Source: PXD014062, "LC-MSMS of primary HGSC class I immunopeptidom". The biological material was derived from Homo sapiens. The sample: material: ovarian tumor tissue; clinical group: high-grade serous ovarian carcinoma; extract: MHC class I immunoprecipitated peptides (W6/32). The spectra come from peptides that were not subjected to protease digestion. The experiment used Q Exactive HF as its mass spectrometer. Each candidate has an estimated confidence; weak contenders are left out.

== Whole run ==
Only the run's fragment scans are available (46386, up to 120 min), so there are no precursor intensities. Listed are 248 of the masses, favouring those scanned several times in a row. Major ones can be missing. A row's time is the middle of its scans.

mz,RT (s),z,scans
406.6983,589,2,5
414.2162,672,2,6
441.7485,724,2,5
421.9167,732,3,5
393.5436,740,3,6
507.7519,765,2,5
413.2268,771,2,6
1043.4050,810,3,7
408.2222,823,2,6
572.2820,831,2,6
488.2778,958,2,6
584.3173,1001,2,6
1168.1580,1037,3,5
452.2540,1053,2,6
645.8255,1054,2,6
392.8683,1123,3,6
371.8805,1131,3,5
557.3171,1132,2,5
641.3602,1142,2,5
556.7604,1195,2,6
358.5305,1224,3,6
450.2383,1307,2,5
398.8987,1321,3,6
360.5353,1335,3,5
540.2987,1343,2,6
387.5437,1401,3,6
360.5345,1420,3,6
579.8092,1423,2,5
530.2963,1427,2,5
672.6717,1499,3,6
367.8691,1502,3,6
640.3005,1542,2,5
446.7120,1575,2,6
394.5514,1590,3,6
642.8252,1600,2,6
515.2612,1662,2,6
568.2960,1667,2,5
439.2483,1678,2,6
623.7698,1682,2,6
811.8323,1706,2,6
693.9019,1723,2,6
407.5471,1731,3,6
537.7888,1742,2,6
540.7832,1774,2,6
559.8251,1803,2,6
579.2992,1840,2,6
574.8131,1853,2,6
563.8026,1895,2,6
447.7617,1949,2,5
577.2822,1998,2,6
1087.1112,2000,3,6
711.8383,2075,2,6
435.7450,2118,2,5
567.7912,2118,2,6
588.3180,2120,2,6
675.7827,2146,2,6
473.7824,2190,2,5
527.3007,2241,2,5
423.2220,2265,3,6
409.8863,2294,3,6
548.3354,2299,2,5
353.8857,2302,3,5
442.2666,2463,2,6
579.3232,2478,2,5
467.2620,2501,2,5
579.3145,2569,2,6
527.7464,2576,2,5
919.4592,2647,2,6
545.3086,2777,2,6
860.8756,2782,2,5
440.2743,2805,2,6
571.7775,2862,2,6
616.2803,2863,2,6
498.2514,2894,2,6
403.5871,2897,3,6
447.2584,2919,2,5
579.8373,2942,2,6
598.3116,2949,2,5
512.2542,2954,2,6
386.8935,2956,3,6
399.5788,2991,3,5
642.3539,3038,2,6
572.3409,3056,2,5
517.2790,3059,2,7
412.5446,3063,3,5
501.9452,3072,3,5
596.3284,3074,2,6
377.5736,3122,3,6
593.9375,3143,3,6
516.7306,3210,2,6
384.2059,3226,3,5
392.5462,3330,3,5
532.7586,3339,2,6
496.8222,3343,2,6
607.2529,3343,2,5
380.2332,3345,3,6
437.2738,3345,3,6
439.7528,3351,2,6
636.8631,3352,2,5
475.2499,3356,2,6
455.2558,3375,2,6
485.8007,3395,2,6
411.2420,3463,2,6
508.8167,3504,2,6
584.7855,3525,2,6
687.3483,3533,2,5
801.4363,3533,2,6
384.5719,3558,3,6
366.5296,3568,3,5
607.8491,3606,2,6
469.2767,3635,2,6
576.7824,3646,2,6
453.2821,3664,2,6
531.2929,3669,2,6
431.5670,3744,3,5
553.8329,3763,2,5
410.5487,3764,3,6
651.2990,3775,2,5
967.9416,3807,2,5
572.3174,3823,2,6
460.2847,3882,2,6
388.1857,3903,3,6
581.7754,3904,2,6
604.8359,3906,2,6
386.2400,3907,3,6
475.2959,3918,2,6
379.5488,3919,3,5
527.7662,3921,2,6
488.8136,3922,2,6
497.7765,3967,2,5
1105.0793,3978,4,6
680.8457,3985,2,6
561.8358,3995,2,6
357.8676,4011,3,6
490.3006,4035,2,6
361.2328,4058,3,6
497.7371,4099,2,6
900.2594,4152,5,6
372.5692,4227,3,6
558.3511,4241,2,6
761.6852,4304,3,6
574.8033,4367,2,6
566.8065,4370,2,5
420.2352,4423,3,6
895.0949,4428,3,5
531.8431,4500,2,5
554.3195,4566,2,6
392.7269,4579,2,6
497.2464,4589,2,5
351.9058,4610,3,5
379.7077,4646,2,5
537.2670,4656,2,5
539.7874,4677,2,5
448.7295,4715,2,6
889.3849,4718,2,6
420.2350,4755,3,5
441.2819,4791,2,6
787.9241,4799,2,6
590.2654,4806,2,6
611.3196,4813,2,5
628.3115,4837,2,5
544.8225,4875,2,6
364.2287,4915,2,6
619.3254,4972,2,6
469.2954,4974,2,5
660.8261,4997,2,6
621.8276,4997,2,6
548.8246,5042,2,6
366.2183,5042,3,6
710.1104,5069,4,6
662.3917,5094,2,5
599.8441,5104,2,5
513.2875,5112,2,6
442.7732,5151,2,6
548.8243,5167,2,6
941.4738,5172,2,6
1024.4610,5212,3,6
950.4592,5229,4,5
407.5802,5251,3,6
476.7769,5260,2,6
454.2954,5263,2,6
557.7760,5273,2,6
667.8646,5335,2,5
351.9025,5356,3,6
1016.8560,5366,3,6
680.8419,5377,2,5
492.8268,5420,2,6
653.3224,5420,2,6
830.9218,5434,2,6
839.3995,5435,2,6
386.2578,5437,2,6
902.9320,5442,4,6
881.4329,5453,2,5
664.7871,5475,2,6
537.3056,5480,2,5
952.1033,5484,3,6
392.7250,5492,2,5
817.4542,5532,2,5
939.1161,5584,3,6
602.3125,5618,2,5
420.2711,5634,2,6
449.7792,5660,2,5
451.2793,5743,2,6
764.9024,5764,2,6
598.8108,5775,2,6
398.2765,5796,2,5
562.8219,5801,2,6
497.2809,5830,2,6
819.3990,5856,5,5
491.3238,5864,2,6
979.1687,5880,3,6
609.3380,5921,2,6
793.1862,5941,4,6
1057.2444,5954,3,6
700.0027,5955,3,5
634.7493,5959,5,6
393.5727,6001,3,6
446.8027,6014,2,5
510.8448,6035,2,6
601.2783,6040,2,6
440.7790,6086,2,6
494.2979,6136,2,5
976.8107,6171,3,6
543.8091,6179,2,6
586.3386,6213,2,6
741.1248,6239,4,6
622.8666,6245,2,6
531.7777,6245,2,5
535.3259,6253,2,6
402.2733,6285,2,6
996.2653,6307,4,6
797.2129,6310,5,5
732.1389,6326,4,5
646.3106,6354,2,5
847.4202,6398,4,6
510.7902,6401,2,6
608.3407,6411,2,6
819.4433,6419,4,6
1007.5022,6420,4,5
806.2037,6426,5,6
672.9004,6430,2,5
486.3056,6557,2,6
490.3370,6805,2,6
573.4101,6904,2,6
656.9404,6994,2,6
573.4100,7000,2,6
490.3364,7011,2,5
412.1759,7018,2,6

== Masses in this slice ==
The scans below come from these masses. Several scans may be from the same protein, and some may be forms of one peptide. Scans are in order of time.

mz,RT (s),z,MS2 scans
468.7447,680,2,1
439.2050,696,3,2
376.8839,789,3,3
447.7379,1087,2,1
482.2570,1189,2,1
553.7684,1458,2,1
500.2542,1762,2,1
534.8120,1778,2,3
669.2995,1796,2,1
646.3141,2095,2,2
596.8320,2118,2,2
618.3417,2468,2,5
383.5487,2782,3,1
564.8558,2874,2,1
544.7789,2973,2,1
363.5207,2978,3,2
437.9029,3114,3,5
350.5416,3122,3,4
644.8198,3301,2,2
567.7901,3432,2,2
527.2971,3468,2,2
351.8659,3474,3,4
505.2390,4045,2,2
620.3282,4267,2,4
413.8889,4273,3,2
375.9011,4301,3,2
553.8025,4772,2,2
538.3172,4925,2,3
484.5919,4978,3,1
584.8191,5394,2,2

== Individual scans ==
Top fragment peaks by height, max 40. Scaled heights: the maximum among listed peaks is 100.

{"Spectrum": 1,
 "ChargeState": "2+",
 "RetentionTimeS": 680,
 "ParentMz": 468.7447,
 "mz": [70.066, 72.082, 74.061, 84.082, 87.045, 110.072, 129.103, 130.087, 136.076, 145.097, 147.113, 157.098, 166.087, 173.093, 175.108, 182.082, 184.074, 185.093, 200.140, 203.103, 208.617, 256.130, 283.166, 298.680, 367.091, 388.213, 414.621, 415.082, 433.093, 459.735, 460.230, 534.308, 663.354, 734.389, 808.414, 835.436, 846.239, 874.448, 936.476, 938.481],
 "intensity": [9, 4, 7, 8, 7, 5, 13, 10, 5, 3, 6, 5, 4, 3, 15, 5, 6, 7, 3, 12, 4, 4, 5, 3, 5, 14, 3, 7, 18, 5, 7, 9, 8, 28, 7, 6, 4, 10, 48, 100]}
Peptide candidates:
* TTAEGMAKK [99%]
From: Histone H1.10 (H1-10, Q92522)
Assignments:
ion	m/z
a1	74.061
Imm-K-NH3	84.082
y1-H2O	129.103
y1-NH3	130.087
y1	147.113
a2	175.108
b2-H2O	185.093
b2	203.103
b3-H2O	256.130
parent-H2O++	459.735
parent-NH3++	460.230
y5	534.308
y6	663.354
y7	734.389
y8	835.436

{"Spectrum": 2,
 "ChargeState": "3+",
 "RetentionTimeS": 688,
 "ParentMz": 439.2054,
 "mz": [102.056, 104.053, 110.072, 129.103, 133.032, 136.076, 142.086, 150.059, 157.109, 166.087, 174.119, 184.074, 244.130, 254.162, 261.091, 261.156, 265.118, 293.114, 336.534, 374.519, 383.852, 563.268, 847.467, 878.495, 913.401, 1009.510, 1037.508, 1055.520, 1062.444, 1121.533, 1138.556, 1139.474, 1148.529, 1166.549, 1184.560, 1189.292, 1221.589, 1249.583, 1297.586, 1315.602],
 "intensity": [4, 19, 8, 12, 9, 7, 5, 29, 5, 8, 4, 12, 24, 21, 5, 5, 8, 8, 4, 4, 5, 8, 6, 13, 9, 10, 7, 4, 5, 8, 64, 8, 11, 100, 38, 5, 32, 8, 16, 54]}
Peptide candidates:
* RPHGDRKSCEM [99%]
From: Exosome complex component RRP41 (EXOSC4, Q9NPD3)
Assignments:
ion	m/z
Imm-E	102.056
Imm-M	104.053
Imm-H	110.072
y1	150.059
b2	254.162
y2-H2O	261.091
b5	563.268
b7	847.467
a9	1009.510
b9	1037.508
y9	1062.444
a10	1138.556
b10-H2O	1148.529
b10	1166.549
parent	1315.602

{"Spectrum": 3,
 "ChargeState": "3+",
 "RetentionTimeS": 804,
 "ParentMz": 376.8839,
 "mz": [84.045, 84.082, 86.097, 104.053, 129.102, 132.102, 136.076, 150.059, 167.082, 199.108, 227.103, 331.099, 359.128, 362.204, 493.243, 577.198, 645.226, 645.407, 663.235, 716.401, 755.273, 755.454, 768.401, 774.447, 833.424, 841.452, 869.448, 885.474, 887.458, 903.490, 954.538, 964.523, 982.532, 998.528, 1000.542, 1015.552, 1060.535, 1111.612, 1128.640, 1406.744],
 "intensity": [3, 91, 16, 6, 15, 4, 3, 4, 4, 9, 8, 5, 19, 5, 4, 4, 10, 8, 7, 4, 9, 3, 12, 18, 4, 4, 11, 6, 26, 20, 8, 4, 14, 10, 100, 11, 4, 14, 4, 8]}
Peptide candidates:
* KPEEQRKTL [99%]
From: Nucleolar GTP-binding protein 2 (GNL2, Q13823)
Assignments:
ion	m/z
Imm-E-H2O	84.045
Imm-K-NH3	84.082
Imm-L/I	86.097
y1	132.102
y5	645.407
b6	768.401
y6	774.447
y7-H2O	885.474
y7	903.490
y8-H2O	982.532
y8	1000.542
parent	1128.640

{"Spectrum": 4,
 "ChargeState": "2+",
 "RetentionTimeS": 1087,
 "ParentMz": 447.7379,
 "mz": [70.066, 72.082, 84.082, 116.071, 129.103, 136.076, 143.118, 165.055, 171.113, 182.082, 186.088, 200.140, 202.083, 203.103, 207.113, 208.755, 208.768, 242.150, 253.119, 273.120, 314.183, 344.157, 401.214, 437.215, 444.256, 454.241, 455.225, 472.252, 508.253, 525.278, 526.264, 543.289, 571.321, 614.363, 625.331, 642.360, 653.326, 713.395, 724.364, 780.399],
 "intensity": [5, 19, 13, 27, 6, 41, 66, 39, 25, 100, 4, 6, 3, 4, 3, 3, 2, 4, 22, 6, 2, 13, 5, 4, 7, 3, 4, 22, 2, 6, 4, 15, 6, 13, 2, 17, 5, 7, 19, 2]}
Peptide candidates:
* AVAKNSAAY [99%]
From: BAR/IMD domain-containing adapter protein 2 (BAIAP2, Q9UQB8)
Assignments:
ion	m/z
Imm-V	72.082
Imm-K-NH3	84.082
Imm-Y	136.076
a2	143.118
b2	171.113
y1	182.082
int(AK)	200.140
int(NS)	202.083
b3	242.150
y2	253.119
int(NSA)	273.120
int(AKN)	314.183
int(NSAA)	344.157
int(AKNS)	401.214
b6	571.321
a7	614.363
b7-NH3	625.331
b7	642.360
y6	653.326
b8	713.395
y7	724.364

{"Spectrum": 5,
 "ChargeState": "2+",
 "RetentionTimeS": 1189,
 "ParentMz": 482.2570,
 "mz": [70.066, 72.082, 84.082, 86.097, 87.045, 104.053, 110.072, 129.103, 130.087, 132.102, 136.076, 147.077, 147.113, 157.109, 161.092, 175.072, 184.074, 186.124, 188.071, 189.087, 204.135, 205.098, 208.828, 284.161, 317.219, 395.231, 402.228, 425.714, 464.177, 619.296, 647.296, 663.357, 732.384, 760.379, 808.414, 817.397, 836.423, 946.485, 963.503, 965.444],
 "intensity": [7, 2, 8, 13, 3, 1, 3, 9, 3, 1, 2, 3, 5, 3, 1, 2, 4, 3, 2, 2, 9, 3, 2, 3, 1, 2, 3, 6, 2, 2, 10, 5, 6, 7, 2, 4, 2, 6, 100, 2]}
Peptide candidates:
* RSMNSALGK [90%]
From: Aminoacyl tRNA synthase complex-interacting multifunctional protein 2 (AIMP2, Q13155)
Assignments:
ion	m/z
Imm-K-NH3	84.082
Imm-L/I	86.097
Imm-M	104.053
y1-H2O	129.103
y1-NH3	130.087
y1	147.113
y2-H2O	186.124
y2	204.135
y3	317.219
a6	619.296
b6	647.296
a7	732.384
b7	760.379
b8	817.397
parent	963.503

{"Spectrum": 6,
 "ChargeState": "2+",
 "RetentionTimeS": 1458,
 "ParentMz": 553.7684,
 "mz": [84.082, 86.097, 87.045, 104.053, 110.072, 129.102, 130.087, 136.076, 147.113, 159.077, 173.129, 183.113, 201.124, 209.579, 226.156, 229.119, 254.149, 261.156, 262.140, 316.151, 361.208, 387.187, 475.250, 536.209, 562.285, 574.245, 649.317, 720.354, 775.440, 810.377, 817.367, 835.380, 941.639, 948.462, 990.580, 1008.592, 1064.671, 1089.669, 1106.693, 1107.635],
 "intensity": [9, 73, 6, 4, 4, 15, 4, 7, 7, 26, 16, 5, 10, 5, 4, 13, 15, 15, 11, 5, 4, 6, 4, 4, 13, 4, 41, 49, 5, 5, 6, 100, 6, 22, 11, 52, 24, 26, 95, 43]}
Peptide candidates:
* ASLDASSNVDK [99%]
From: Nuclear factor interleukin-3-regulated protein (NFIL3, Q16649)
Assignments:
ion	m/z
Imm-K-NH3	84.082
Imm-L/I	86.097
y1-H2O	129.102
y1-NH3	130.087
y1	147.113
b2	159.077
int(SL-CO)	173.129
int(SL-H2O)	183.113
int(SL)	201.124
int(LD)	229.119
b3-H2O	254.149
y2	262.140
int(SLD)	316.151
y3	361.208
b4	387.187
y4	475.250
y5	562.285
y6	649.317
y7	720.354
y8-H2O	817.367
y8	835.380
y9	948.462

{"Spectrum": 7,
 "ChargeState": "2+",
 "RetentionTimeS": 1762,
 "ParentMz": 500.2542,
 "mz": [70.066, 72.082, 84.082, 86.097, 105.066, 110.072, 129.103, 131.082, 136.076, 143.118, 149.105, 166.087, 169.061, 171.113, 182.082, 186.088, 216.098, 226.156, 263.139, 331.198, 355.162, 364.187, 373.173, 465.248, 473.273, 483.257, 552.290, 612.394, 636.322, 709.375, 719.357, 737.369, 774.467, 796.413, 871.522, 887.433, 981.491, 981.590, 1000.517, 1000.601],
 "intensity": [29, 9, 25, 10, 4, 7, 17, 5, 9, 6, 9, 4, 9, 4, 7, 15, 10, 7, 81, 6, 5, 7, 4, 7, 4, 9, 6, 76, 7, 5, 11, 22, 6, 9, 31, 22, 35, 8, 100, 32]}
Peptide candidates:
* GQNKAHTPF [99%]
From: Kinesin-like protein KIF2C (KIF2C, Q99661)
Assignments:
ion	m/z
Imm-P	70.066
Imm-K-NH3	84.082
Imm-H	110.072
y1	166.087
b2-NH3	169.061
b2	186.088
y2	263.139
y3	364.187
b6	636.322
a7	709.375
b7-H2O	719.357
b7	737.369
y7-H2O	796.413

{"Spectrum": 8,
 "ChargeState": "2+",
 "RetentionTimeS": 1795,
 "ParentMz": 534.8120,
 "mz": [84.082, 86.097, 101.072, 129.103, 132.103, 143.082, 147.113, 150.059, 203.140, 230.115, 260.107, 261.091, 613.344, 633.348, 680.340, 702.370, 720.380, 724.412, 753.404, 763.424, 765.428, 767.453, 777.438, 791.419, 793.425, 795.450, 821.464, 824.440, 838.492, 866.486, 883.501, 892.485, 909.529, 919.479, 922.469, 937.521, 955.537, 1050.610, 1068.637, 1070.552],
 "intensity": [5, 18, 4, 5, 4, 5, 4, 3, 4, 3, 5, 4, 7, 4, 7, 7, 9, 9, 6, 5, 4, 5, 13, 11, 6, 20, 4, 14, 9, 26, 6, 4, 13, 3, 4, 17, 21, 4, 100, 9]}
Peptide candidates:
* IPRDNKAAAL [99%]
From: Cyclin-D1-binding protein 1 (CCNDBP1, O95273)
Assignments:
ion	m/z
Imm-K-NH3	84.082
Imm-L/I	86.097
y1	132.103
y2	203.140
b6	724.412
a7	767.453
b7-H2O	777.438
b7	795.450
a8	838.492
b8	866.486
a9	909.529
b9	937.521
y9	955.537

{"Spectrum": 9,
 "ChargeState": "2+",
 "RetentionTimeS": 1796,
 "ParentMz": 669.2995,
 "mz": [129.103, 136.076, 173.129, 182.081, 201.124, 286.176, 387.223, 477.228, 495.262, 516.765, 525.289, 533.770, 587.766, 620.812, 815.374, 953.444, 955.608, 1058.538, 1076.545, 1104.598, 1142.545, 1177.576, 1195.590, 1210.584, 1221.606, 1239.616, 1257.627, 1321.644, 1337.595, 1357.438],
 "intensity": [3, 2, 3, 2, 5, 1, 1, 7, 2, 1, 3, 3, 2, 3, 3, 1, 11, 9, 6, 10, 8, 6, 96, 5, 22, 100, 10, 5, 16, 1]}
Peptide candidates: not identified

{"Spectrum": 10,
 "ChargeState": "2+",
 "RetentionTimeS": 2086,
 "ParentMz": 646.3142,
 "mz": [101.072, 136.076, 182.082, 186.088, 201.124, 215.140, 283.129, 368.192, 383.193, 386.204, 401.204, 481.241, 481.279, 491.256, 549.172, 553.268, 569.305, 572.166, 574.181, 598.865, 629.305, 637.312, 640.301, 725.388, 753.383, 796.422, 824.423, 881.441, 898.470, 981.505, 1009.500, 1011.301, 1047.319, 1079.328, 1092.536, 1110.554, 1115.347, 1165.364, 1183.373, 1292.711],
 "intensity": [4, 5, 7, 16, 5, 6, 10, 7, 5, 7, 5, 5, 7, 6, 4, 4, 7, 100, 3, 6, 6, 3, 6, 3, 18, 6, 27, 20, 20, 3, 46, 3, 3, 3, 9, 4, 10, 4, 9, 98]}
Peptide candidates:
* RMQHSLAGQTY [99%]
From: WASH complex subunit 1 (WASHC1, A8K0Z3) (or a close relative)
Assignments:
ion	m/z
Imm-Q	101.072
Imm-Y	136.076
y1	182.082
y2	283.129
b6-H2O++	368.192
b4	553.268
parent-H2O++	637.312
b5	640.301
a6	725.388
b6	753.383
a7	796.422
b7	824.423
b8	881.441
a9	981.505
b9	1009.500
b10-H2O	1092.536
b10	1110.554

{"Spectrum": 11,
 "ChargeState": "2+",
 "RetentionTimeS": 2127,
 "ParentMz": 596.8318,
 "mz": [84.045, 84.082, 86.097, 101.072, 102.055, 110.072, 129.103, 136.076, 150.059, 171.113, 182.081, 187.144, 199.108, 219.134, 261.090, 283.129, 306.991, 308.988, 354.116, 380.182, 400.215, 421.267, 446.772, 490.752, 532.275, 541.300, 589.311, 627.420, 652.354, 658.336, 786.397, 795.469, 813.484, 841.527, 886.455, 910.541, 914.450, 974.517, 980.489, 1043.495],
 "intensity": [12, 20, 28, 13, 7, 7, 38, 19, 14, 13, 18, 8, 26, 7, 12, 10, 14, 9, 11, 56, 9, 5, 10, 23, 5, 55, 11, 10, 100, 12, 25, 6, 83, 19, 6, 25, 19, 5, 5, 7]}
Peptide candidates:
* KLKGTVGEPTY [90%]
From: Cytoplasmic dynein 1 heavy chain 1 (DYNC1H1, Q14204)
Assignments:
ion	m/z
Imm-E-H2O	84.045
Imm-K-NH3	84.082
Imm-L/I	86.097
Imm-E	102.055
Imm-Y	136.076
y1	182.081
y2	283.129
y3	380.182
b9-H2O++	446.772
b6	627.420
b8-H2O	795.469
b8	813.484
b9	910.541
Further peaks fit a co-eluting peptide: LQRMEQQEM/2 at m/z 596.78, with y1 150.059, b5 658.336, b6 786.397, b7 914.450, b8 1043.495

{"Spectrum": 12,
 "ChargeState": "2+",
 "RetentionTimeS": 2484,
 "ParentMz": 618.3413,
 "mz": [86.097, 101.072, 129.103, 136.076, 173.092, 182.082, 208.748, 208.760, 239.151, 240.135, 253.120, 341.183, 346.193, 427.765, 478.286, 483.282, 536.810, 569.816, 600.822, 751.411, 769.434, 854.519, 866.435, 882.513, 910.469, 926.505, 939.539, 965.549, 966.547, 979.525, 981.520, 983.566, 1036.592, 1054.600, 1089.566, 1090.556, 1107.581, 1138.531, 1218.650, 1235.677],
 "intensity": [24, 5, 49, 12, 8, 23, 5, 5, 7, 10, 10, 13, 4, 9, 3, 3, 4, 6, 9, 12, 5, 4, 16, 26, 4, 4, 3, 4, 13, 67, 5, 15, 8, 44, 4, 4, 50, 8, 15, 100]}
Peptide candidates:
* KQIDRQLTAY [99%]
From: Cytoplasmic dynein 1 heavy chain 1 (DYNC1H1, Q14204)
Assignments:
ion	m/z
Imm-L/I	86.097
Imm-Q	101.072
Imm-Y	136.076
int(TA)	173.092
y1	182.082
b2-H2O	239.151
b2-NH3	240.135
y2	253.120
b8-H2O++	483.282
y6	751.411
b6	769.434
a7	854.519
y7	866.435
b7	882.513
b8-H2O	965.549
b8-NH3	966.547
y8	979.525
b8	983.566
b9-H2O	1036.592
b9	1054.600
y9-H2O	1089.566
y9-NH3	1090.556
y9	1107.581
parent	1235.677

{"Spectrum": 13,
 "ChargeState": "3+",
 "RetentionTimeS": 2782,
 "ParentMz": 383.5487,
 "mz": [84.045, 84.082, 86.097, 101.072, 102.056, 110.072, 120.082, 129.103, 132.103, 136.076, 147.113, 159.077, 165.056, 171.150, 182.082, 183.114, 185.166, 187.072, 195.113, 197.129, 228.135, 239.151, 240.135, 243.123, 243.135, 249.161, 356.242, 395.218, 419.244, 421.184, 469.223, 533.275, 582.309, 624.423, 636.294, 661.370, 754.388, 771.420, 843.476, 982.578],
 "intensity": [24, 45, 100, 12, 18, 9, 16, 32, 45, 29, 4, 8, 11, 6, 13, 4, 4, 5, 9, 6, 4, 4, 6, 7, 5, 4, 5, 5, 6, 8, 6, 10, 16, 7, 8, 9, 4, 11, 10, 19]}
Peptide candidates:
* KQFEKQVEL [99%]
From: Cytoplasmic dynein 1 heavy chain 1 (DYNC1H1, Q14204)
Assignments:
ion	m/z
Imm-E-H2O	84.045
Imm-K-NH3	84.082
Imm-L/I	86.097
Imm-Q	101.072
Imm-E	102.056
Imm-F	120.082
y1	132.103
b2-H2O	239.151
b2-NH3	240.135
y2-H2O	243.135
b6++	395.218
b4	533.275
b5	661.370
b6-H2O	771.420

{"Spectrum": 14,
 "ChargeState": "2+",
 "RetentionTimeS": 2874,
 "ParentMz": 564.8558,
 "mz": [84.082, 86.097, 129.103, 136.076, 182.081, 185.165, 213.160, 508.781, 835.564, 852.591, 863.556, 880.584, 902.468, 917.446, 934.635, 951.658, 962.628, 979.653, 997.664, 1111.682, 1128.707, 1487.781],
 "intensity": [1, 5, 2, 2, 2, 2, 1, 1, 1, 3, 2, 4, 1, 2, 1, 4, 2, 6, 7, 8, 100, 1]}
Peptide candidates:
* RVRNKLIVM [90%]
From: Transcription elongation factor A protein-like 9 (TCEAL9, Q9UHQ7)
Assignments:
ion	m/z
Imm-K-NH3	84.082
Imm-L/I	86.097
a7	852.591
b7-NH3	863.556
b7	880.584
a8	951.658
b8-NH3	962.628
b8	979.653
parent	1128.707

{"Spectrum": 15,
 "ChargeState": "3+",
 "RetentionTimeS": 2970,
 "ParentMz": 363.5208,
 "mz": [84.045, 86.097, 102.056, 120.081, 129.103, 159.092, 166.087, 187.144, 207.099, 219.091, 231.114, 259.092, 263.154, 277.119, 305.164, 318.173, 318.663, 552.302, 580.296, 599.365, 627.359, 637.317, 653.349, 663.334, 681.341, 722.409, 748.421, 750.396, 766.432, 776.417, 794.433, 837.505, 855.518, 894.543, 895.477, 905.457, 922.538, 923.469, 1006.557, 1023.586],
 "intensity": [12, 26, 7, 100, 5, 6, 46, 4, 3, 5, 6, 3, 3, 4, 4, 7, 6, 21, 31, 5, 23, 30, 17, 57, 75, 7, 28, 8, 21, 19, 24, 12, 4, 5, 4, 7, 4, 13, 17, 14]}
Peptide candidates:
* AQRSHTLEF [98%]
From: Protein LRATD2 (LRATD2, Q96KN1)
Assignments:
ion	m/z
Imm-E-H2O	84.045
Imm-L/I	86.097
Imm-E	102.056
Imm-F	120.081
y1	166.087
y2-H2O	277.119
a5	552.302
b5	580.296
a6	653.349
b6-H2O	663.334
b6	681.341
a7	766.432
b7-H2O	776.417
b7	794.433
a8	895.477
b8-H2O	905.457
b8	923.469

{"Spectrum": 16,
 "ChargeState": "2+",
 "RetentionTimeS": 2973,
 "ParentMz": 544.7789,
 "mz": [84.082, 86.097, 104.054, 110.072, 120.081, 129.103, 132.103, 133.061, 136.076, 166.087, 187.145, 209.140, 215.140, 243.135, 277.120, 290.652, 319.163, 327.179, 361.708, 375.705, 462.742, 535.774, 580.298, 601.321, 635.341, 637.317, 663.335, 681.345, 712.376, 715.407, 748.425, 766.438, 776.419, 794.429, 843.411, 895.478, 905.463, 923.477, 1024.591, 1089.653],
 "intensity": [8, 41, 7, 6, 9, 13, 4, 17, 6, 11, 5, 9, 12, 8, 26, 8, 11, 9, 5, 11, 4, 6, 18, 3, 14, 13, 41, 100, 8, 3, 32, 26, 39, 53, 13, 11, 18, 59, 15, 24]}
The same neutral mass as scan 15, in a different charge state and at about the same time. Shared peaks include that scan's b5, b6, b7, b8 and y1.
Peptide candidates:
* AQRSHTLEF [99%]
From: Protein LRATD2 (LRATD2, Q96KN1)
Assignments:
ion	m/z
Imm-L/I	86.097
Imm-H	110.072
Imm-F	120.081
y1	166.087
int(TL-CO)	187.145
int(TL)	215.140
int(LE)	243.135
y2-H2O	277.120
b5++	290.652
parent-H2O++	535.774
b5	580.298
b6-H2O	663.335
b6	681.345
a7	766.438
b7-H2O	776.419
b7	794.429
a8	895.478
b8-H2O	905.463
b8	923.477

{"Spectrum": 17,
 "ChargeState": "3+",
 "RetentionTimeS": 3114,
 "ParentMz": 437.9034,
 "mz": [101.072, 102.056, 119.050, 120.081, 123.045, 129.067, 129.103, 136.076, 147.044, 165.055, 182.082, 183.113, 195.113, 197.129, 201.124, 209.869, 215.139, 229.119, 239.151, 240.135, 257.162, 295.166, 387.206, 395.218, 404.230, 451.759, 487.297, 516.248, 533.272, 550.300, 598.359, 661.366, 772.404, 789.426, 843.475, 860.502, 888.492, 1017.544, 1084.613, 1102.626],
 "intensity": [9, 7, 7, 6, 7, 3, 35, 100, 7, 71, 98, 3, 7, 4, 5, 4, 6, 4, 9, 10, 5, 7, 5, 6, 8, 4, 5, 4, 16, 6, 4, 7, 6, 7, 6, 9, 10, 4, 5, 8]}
Compared with scan 13, the neutral mass is about 163.06 Da heavier. Recurring here: that scan's b4, b5 and b6++. Shifted by that mass: scan 13's y1 to 295.166 (y2 here).
Peptide candidates:
* KQFEKQVELY [99%]
From: Cytoplasmic dynein 1 heavy chain 1 (DYNC1H1, Q14204)
Assignments:
ion	m/z
Imm-Q	101.072
Imm-E	102.056
Imm-F	120.081
Imm-Y	136.076
y1	182.082
int(VE-CO)	201.124
int(VE)	229.119
b2-H2O	239.151
b2-NH3	240.135
b2	257.162
y2	295.166
b3-NH3	387.206
b6++	395.218
b3	404.230
b4-NH3	516.248
b4	533.272
b5	661.366
b6-NH3	772.404
b6	789.426
a7	860.502
b7	888.492
b8	1017.544

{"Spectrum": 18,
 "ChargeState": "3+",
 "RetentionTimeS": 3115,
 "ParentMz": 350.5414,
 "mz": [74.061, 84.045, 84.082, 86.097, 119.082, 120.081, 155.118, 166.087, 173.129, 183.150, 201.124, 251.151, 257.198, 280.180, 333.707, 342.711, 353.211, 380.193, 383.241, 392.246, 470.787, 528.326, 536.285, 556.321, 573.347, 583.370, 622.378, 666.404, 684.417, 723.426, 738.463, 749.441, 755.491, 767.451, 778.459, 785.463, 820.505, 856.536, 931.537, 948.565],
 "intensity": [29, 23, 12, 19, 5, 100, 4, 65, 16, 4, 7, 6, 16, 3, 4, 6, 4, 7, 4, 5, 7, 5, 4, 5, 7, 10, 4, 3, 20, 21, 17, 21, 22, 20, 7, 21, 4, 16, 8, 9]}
Peptide candidates:
* TQRGLKTVF [99%]
From: Ras-related C3 botulinum toxin substrate 1 (RAC1, P63000) (or a close relative)
Assignments:
ion	m/z
a1	74.061
Imm-Q-NH3	84.045
Imm-K-NH3	84.082
Imm-L/I	86.097
Imm-F	120.081
y1	166.087
int(TV-CO)	173.129
int(TV)	201.124
b6-H2O++	333.707
b6++	342.711
a5	528.326
b5	556.321
b6-H2O	666.404
b6	684.417
b7-H2O	767.451
b7	785.463
y7	820.505
y8-NH3	931.537
y8	948.565

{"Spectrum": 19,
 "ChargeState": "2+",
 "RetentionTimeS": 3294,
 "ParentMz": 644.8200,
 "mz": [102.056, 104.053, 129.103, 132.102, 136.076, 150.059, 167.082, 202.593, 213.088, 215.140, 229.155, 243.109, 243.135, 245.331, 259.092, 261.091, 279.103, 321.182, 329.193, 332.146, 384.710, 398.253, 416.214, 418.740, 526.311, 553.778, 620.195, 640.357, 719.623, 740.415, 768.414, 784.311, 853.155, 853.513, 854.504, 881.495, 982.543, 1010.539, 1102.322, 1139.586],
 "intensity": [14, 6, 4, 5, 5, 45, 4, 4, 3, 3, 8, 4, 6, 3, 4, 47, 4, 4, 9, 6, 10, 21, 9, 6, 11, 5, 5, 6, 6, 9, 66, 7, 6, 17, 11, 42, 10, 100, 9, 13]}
Peptide candidates:
* RQIQNQLEEM [99%]
From: BAR/IMD domain-containing adapter protein 2 (BAIAP2, Q9UQB8)
Assignments:
ion	m/z
Imm-E	102.056
Imm-M	104.053
y1	150.059
int(LE-CO)	215.140
int(QN)	243.109
int(LE)	243.135
int(EE)	259.092
y2-H2O	261.091
y2	279.103
b6++	384.710
b3	398.253
b4	526.311
b5	640.357
a6	740.415
b6	768.414
b7	881.495
a8	982.543
b8	1010.539
b9	1139.586

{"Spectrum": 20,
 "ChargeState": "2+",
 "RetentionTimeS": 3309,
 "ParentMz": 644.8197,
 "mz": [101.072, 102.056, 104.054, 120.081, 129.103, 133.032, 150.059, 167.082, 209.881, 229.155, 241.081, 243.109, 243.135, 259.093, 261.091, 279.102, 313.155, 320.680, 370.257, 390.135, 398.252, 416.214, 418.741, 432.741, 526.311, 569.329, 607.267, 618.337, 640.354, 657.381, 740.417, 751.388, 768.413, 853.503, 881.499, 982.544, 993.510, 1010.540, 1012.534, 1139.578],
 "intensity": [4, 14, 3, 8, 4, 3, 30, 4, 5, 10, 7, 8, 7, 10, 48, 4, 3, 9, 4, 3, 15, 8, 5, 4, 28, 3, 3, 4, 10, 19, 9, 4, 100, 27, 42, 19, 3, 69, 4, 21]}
Same precursor as scan 19 and at about the same time. Recurring here: that scan's b4, b5, b6, b7, b8, b9, y1 and y2.
Peptide candidates:
* RQIQNQLEEM [99%]
From: BAR/IMD domain-containing adapter protein 2 (BAIAP2, Q9UQB8)
Assignments:
ion	m/z
Imm-Q	101.072
Imm-E	102.056
Imm-M	104.054
y1	150.059
int(EE-H2O)	241.081
int(QN)	243.109
int(LE)	243.135
int(EE)	259.093
y2-H2O	261.091
y2	279.102
b5++	320.680
a3	370.257
y3-H2O	390.135
b3	398.252
b7-NH3++	432.741
b4	526.311
b5	640.354
a6	740.417
b6-NH3	751.388
b6	768.413
a7	853.503
b7	881.499
a8	982.544
b8-NH3	993.510
b8	1010.540
b9	1139.578

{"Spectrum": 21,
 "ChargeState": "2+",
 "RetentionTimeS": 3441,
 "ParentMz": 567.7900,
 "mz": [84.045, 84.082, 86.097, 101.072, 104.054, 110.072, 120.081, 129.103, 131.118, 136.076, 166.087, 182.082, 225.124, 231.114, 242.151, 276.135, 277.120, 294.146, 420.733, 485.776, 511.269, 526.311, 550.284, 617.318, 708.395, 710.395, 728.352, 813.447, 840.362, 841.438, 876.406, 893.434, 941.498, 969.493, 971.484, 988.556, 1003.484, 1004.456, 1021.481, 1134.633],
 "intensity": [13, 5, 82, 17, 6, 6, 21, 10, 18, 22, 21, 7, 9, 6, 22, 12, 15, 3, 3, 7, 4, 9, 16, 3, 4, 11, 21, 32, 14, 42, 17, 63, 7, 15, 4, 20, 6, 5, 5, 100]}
Peptide candidates:
* IQQRPSMQF [99%]
From: Protein zyg-11 homolog B (ZYG11B, Q9C0D3)
Assignments:
ion	m/z
Imm-Q-NH3	84.045
Imm-L/I	86.097
Imm-Q	101.072
Imm-M	104.054
Imm-F	120.081
y1	166.087
b2-NH3	225.124
b2	242.151
y2-H2O	276.135
y2-NH3	277.120
y2	294.146
b4	526.311
b6	710.395
a7	813.447
b7	841.438
y7-NH3	876.406
y7	893.434
a8	941.498
b8	969.493
y8-H2O	1003.484
y8-NH3	1004.456

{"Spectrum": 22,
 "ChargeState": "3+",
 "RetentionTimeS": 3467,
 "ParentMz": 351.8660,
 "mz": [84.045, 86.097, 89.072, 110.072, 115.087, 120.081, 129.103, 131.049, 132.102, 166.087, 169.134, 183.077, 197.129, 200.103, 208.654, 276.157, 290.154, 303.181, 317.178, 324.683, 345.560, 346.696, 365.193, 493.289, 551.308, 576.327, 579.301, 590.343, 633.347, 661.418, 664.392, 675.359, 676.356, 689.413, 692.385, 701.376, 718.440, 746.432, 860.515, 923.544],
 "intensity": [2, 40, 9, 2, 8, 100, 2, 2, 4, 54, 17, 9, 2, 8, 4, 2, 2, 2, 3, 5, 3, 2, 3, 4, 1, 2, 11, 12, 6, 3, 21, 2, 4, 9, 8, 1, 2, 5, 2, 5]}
Peptide candidates:
* AQKNHIPVF [98%]
From: Deoxyhypusine synthase (DHPS, P49366)
Assignments:
ion	m/z
Imm-Q-NH3	84.045
Imm-L/I	86.097
Imm-H	110.072
Imm-F	120.081
y1	166.087
int(PV-CO)	169.134
b2-NH3	183.077
int(PV)	197.129
b2	200.103
b5++	290.154
b6++	346.696
int(NHI)	365.193
int(KNHI)	493.289
a5	551.308
b5	579.301
a6	664.392
b6-NH3	675.359
b6	692.385

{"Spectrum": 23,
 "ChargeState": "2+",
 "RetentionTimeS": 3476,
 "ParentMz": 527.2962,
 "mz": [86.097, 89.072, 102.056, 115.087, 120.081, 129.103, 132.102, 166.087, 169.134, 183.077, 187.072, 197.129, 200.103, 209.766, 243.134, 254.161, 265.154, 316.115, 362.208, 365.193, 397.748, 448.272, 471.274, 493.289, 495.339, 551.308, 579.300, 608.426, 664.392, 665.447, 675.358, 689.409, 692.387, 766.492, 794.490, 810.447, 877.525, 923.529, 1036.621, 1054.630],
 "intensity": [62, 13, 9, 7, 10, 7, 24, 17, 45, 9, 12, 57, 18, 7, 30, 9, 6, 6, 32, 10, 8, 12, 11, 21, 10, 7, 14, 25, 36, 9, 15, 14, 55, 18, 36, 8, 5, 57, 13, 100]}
Same neutral mass as scan 22, in a different charge state and at about the same time. The peaks in common include that scan's b2, b5, b6 and y1.
Peptide candidates:
* AQKNHIPVF [99%]
From: Deoxyhypusine synthase (DHPS, P49366)
Assignments:
ion	m/z
Imm-L/I	86.097
Imm-F	120.081
y1	166.087
b2-NH3	183.077
b2	200.103
y2	265.154
y3	362.208
int(NHI)	365.193
int(KNHI)	493.289
a5	551.308
b5	579.300
a6	664.392
b6-NH3	675.358
b6	692.387
Further peaks fit a co-eluting peptide: RPKLIGEEL/2 at m/z 527.82, with y1 132.102, b2 254.161, b4 495.339, b5 608.426, b6 665.447, b7 794.490, b8 923.529

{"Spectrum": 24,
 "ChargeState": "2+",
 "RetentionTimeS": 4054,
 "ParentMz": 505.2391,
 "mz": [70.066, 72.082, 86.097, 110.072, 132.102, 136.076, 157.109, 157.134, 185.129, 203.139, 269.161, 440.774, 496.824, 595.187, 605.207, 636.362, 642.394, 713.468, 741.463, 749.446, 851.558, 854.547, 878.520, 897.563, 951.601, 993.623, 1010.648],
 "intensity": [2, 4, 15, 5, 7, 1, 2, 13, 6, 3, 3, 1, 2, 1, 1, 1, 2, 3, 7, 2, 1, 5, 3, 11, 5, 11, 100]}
Peptide candidates: no reliable match

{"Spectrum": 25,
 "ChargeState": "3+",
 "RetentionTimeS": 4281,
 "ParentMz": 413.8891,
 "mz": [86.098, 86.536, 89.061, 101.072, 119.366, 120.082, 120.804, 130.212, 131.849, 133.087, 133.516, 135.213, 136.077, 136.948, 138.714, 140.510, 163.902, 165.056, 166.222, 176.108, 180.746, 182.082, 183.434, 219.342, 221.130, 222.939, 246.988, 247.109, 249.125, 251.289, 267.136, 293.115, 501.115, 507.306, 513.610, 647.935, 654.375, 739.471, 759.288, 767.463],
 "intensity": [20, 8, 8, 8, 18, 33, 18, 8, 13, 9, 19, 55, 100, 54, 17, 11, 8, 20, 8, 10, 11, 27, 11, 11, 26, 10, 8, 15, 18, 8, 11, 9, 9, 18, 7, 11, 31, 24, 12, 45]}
Peptide candidates:
* KQIHFLYQY [99%]
From: Cytoplasmic dynein 1 heavy chain 1 (DYNC1H1, Q14204)
Assignments:
ion	m/z
Imm-L/I	86.098
Imm-Q	101.072
Imm-F	120.082
Imm-Y	136.077
y1	182.082
y2-NH3	293.115
b4	507.306
b5	654.375
b6	767.463

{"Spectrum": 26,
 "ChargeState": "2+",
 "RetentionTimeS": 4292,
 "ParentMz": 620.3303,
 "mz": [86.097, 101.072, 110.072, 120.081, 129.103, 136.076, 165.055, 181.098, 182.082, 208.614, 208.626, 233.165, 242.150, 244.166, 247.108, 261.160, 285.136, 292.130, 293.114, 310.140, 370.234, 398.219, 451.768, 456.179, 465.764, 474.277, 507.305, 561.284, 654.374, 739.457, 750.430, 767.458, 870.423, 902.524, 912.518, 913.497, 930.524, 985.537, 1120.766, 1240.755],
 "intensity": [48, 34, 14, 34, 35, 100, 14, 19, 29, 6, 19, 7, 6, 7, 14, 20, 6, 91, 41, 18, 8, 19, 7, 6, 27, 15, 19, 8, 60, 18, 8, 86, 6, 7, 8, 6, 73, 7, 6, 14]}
The same neutral mass as scan 25, at another charge and at about the same time. Recurring here: that scan's b4, b5, b6 and y1.
Peptide candidates:
* KQIHFLYQY [99%]
From: Cytoplasmic dynein 1 heavy chain 1 (DYNC1H1, Q14204)
Assignments:
ion	m/z
Imm-L/I	86.097
Imm-Q	101.072
Imm-H	110.072
Imm-F	120.081
Imm-Y	136.076
y1	182.082
int(FL-CO)	233.165
int(QI)	242.150
int(FL)	261.160
int(HF)	285.136
y2-H2O	292.130
y2-NH3	293.114
y2	310.140
int(IHF)	398.219
y3-NH3	456.179
b7++	465.764
b4	507.305
int(HFLY)	561.284
b5	654.374
b6-NH3	750.430
b6	767.458
y6	870.423
a7	902.524
b7-H2O	912.518
b7-NH3	913.497
b7	930.524

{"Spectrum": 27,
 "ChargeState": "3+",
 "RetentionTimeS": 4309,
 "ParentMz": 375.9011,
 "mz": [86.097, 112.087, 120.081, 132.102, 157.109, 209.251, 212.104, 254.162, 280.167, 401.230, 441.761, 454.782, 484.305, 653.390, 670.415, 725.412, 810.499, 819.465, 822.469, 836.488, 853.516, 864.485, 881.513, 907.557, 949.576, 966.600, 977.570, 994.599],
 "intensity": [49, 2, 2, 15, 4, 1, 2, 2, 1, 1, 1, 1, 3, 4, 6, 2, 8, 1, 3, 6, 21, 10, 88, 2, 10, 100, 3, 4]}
Peptide candidates:
* RPFLRPNII [99%]
From: NFX1-type zinc finger-containing protein 1 (ZNFX1, Q9P2E3)
Assignments:
ion	m/z
Imm-L/I	86.097
Imm-R-NH3	112.087
Imm-F	120.081
y1	132.102
int(PN)	212.104
b2	254.162
b3	401.230
b5-NH3	653.390
b5	670.415
int(PFLRPN)	725.412
a7	853.516
b7-NH3	864.485
b7	881.513
a8	966.600
b8-NH3	977.570
b8	994.599

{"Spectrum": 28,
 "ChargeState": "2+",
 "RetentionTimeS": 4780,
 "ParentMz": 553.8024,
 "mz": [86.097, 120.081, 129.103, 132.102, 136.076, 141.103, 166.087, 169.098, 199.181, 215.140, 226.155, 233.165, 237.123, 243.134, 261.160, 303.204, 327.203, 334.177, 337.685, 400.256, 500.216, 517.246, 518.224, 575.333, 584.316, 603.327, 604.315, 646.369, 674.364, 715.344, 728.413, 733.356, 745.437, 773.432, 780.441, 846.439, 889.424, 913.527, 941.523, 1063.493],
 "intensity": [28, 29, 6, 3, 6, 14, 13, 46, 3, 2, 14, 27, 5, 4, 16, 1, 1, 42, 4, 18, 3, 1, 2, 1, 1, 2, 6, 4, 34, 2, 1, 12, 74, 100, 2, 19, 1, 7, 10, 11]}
Peptide candidates:
* RPYSVAVPAF [90%]
From: BAR/IMD domain-containing adapter protein 2 (BAIAP2, Q9UQB8)
Assignments:
ion	m/z
Imm-F	120.081
Imm-Y	136.076
int(PA-CO)	141.103
y1	166.087
int(PA)	169.098
y2	237.123
y3	334.177
b6++	337.685
a5	575.333
b5	603.327
a6	646.369
b6	674.364
a7	745.437
b7	773.432
a9	913.527
b9	941.523

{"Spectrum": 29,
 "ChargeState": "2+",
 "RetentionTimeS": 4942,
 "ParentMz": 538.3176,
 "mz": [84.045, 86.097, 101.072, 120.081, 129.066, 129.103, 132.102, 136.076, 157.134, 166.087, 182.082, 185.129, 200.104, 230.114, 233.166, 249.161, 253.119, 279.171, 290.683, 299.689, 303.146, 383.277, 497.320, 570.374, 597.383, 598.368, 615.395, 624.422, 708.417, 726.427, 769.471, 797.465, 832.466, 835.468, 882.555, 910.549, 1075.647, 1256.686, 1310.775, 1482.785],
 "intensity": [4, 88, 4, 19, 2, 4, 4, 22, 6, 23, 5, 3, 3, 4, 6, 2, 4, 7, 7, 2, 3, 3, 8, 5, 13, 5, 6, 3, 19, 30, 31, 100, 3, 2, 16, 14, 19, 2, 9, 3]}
Peptide candidates:
* RLINTQAIF [99%]
From: Deoxyhypusine synthase (DHPS, P49366)
Assignments:
ion	m/z
Imm-Q-NH3	84.045
Imm-L/I	86.097
Imm-Q	101.072
Imm-F	120.081
int(AI-CO)	157.134
y1	166.087
int(AI)	185.129
int(QA)	200.104
int(TQ)	230.114
b4++	249.161
y2	279.171
b5-H2O++	290.683
b5++	299.689
b3	383.277
b4	497.320
a5	570.374
b5	598.368
b6-H2O	708.417
b6	726.427
a7	769.471
b7	797.465
a8	882.555
b8	910.549

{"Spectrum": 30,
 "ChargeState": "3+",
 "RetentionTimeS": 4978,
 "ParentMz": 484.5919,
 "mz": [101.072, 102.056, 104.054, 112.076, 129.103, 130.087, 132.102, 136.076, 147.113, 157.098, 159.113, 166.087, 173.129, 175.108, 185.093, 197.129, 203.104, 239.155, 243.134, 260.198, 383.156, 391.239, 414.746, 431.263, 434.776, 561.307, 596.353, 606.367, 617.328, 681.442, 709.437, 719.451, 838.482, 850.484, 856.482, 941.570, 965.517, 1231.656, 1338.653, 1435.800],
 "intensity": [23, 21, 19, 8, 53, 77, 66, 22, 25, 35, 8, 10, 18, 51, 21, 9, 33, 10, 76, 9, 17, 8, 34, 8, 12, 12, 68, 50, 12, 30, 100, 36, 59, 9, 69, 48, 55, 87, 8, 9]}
Peptide candidates:
* TTQGVDMISKMLK [99%]
From: Cytoplasmic dynein 1 heavy chain 1 (DYNC1H1, Q14204)
Assignments:
ion	m/z
Imm-Q	101.072
Imm-M	104.054
y1-H2O	129.103
y1-NH3	130.087
y1	147.113
a2	175.108
b2-H2O	185.093
b2	203.104
y2	260.198
y3	391.239
y10++	561.307
y5	606.367
y6	719.451
y7	850.484
y8	965.517
y11-H2O	1231.656

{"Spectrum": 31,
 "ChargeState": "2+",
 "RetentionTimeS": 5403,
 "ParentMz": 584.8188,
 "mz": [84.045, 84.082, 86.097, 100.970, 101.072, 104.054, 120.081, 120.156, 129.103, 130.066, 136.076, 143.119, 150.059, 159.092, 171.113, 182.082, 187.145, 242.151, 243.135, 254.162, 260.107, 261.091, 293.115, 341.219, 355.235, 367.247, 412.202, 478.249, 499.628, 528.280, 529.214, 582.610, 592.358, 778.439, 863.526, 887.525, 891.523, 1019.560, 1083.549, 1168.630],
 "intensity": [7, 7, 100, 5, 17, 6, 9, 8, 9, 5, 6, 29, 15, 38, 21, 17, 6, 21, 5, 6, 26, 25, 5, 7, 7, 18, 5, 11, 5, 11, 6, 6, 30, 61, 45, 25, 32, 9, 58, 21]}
Peptide candidates:
* RPIPQWIQM [99%]
From: Ribosomal protein eL39-like 2 (RPL39L, Q96EH5)
Assignments:
ion	m/z
Imm-Q-NH3	84.045
Imm-L/I	86.097
Imm-Q	101.072
Imm-M	104.054
y1	150.059
Imm-W	159.092
int(IQ)	242.151
b2	254.162
y2-H2O	260.107
y2-NH3	261.091
b3	367.247
int(PQW)	412.202
b5	592.358
b6	778.439
a7	863.526
b7	891.523
parent	1168.630

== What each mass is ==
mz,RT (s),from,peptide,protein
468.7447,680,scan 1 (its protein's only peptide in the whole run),TTAEGMAKK,H1-10 (rests on one peptide)
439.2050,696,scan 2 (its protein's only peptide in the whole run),RPHGDRKSCEM,EXOSC4 (rests on one peptide)
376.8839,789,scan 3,KPEEQRKTL,GNL2
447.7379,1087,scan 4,AVAKNSAAY,BAIAP2
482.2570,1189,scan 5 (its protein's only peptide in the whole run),RSMNSALGK,AIMP2 (rests on one peptide)
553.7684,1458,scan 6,ASLDASSNVDK,NFIL3
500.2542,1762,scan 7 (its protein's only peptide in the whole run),GQNKAHTPF,KIF2C (rests on one peptide)
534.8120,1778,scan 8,IPRDNKAAAL,CCNDBP1
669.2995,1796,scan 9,unknown,-
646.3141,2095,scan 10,RMQHSLAGQTY,WASHC1 (or a close relative)
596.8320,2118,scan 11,KLKGTVGEPTY,DYNC1H1
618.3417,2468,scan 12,KQIDRQLTAY,DYNC1H1
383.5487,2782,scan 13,KQFEKQVEL,DYNC1H1
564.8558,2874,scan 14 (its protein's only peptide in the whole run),RVRNKLIVM,TCEAL9 (rests on one peptide)
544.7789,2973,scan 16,AQRSHTLEF,LRATD2
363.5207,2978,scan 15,AQRSHTLEF,LRATD2
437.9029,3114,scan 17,KQFEKQVELY,DYNC1H1
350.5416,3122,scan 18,TQRGLKTVF,RAC1 (or a close relative)
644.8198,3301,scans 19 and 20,RQIQNQLEEM,BAIAP2
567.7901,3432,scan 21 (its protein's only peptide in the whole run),IQQRPSMQF,ZYG11B (rests on one peptide)
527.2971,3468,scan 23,AQKNHIPVF,DHPS
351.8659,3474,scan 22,AQKNHIPVF,DHPS
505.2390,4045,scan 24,unknown,-
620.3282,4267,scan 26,KQIHFLYQY,DYNC1H1
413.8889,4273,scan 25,KQIHFLYQY,DYNC1H1
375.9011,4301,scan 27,RPFLRPNII,ZNFX1
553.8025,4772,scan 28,RPYSVAVPAF,BAIAP2
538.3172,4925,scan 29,RLINTQAIF,DHPS
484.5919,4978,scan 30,TTQGVDMISKMLK,DYNC1H1
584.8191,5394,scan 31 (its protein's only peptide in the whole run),RPIPQWIQM,RPL39L (rests on one peptide)

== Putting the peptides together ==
- Scans 4, 19, 20 and 28: 3 peptides of BAR/IMD domain-containing adapter protein 2 (BAIAP2, Q9UQB8). These scans cover residues 84-93, 203-211 and 489-498 of its 552 residues.
- Scans 11, 12, 13, 17, 25, 26 and 30: 6 peptides of Cytoplasmic dynein 1 heavy chain 1 (DYNC1H1, Q14204). These scans cover residues 652-661, 1181-1190, 3819-3827, 3891-3901 and 4333-4345 of its 4646 residues.
- Scans 22, 23 and 29: 2 peptides of Deoxyhypusine synthase (DHPS, P49366). These scans cover residues 224-232 and 264-272 of its 369 residues.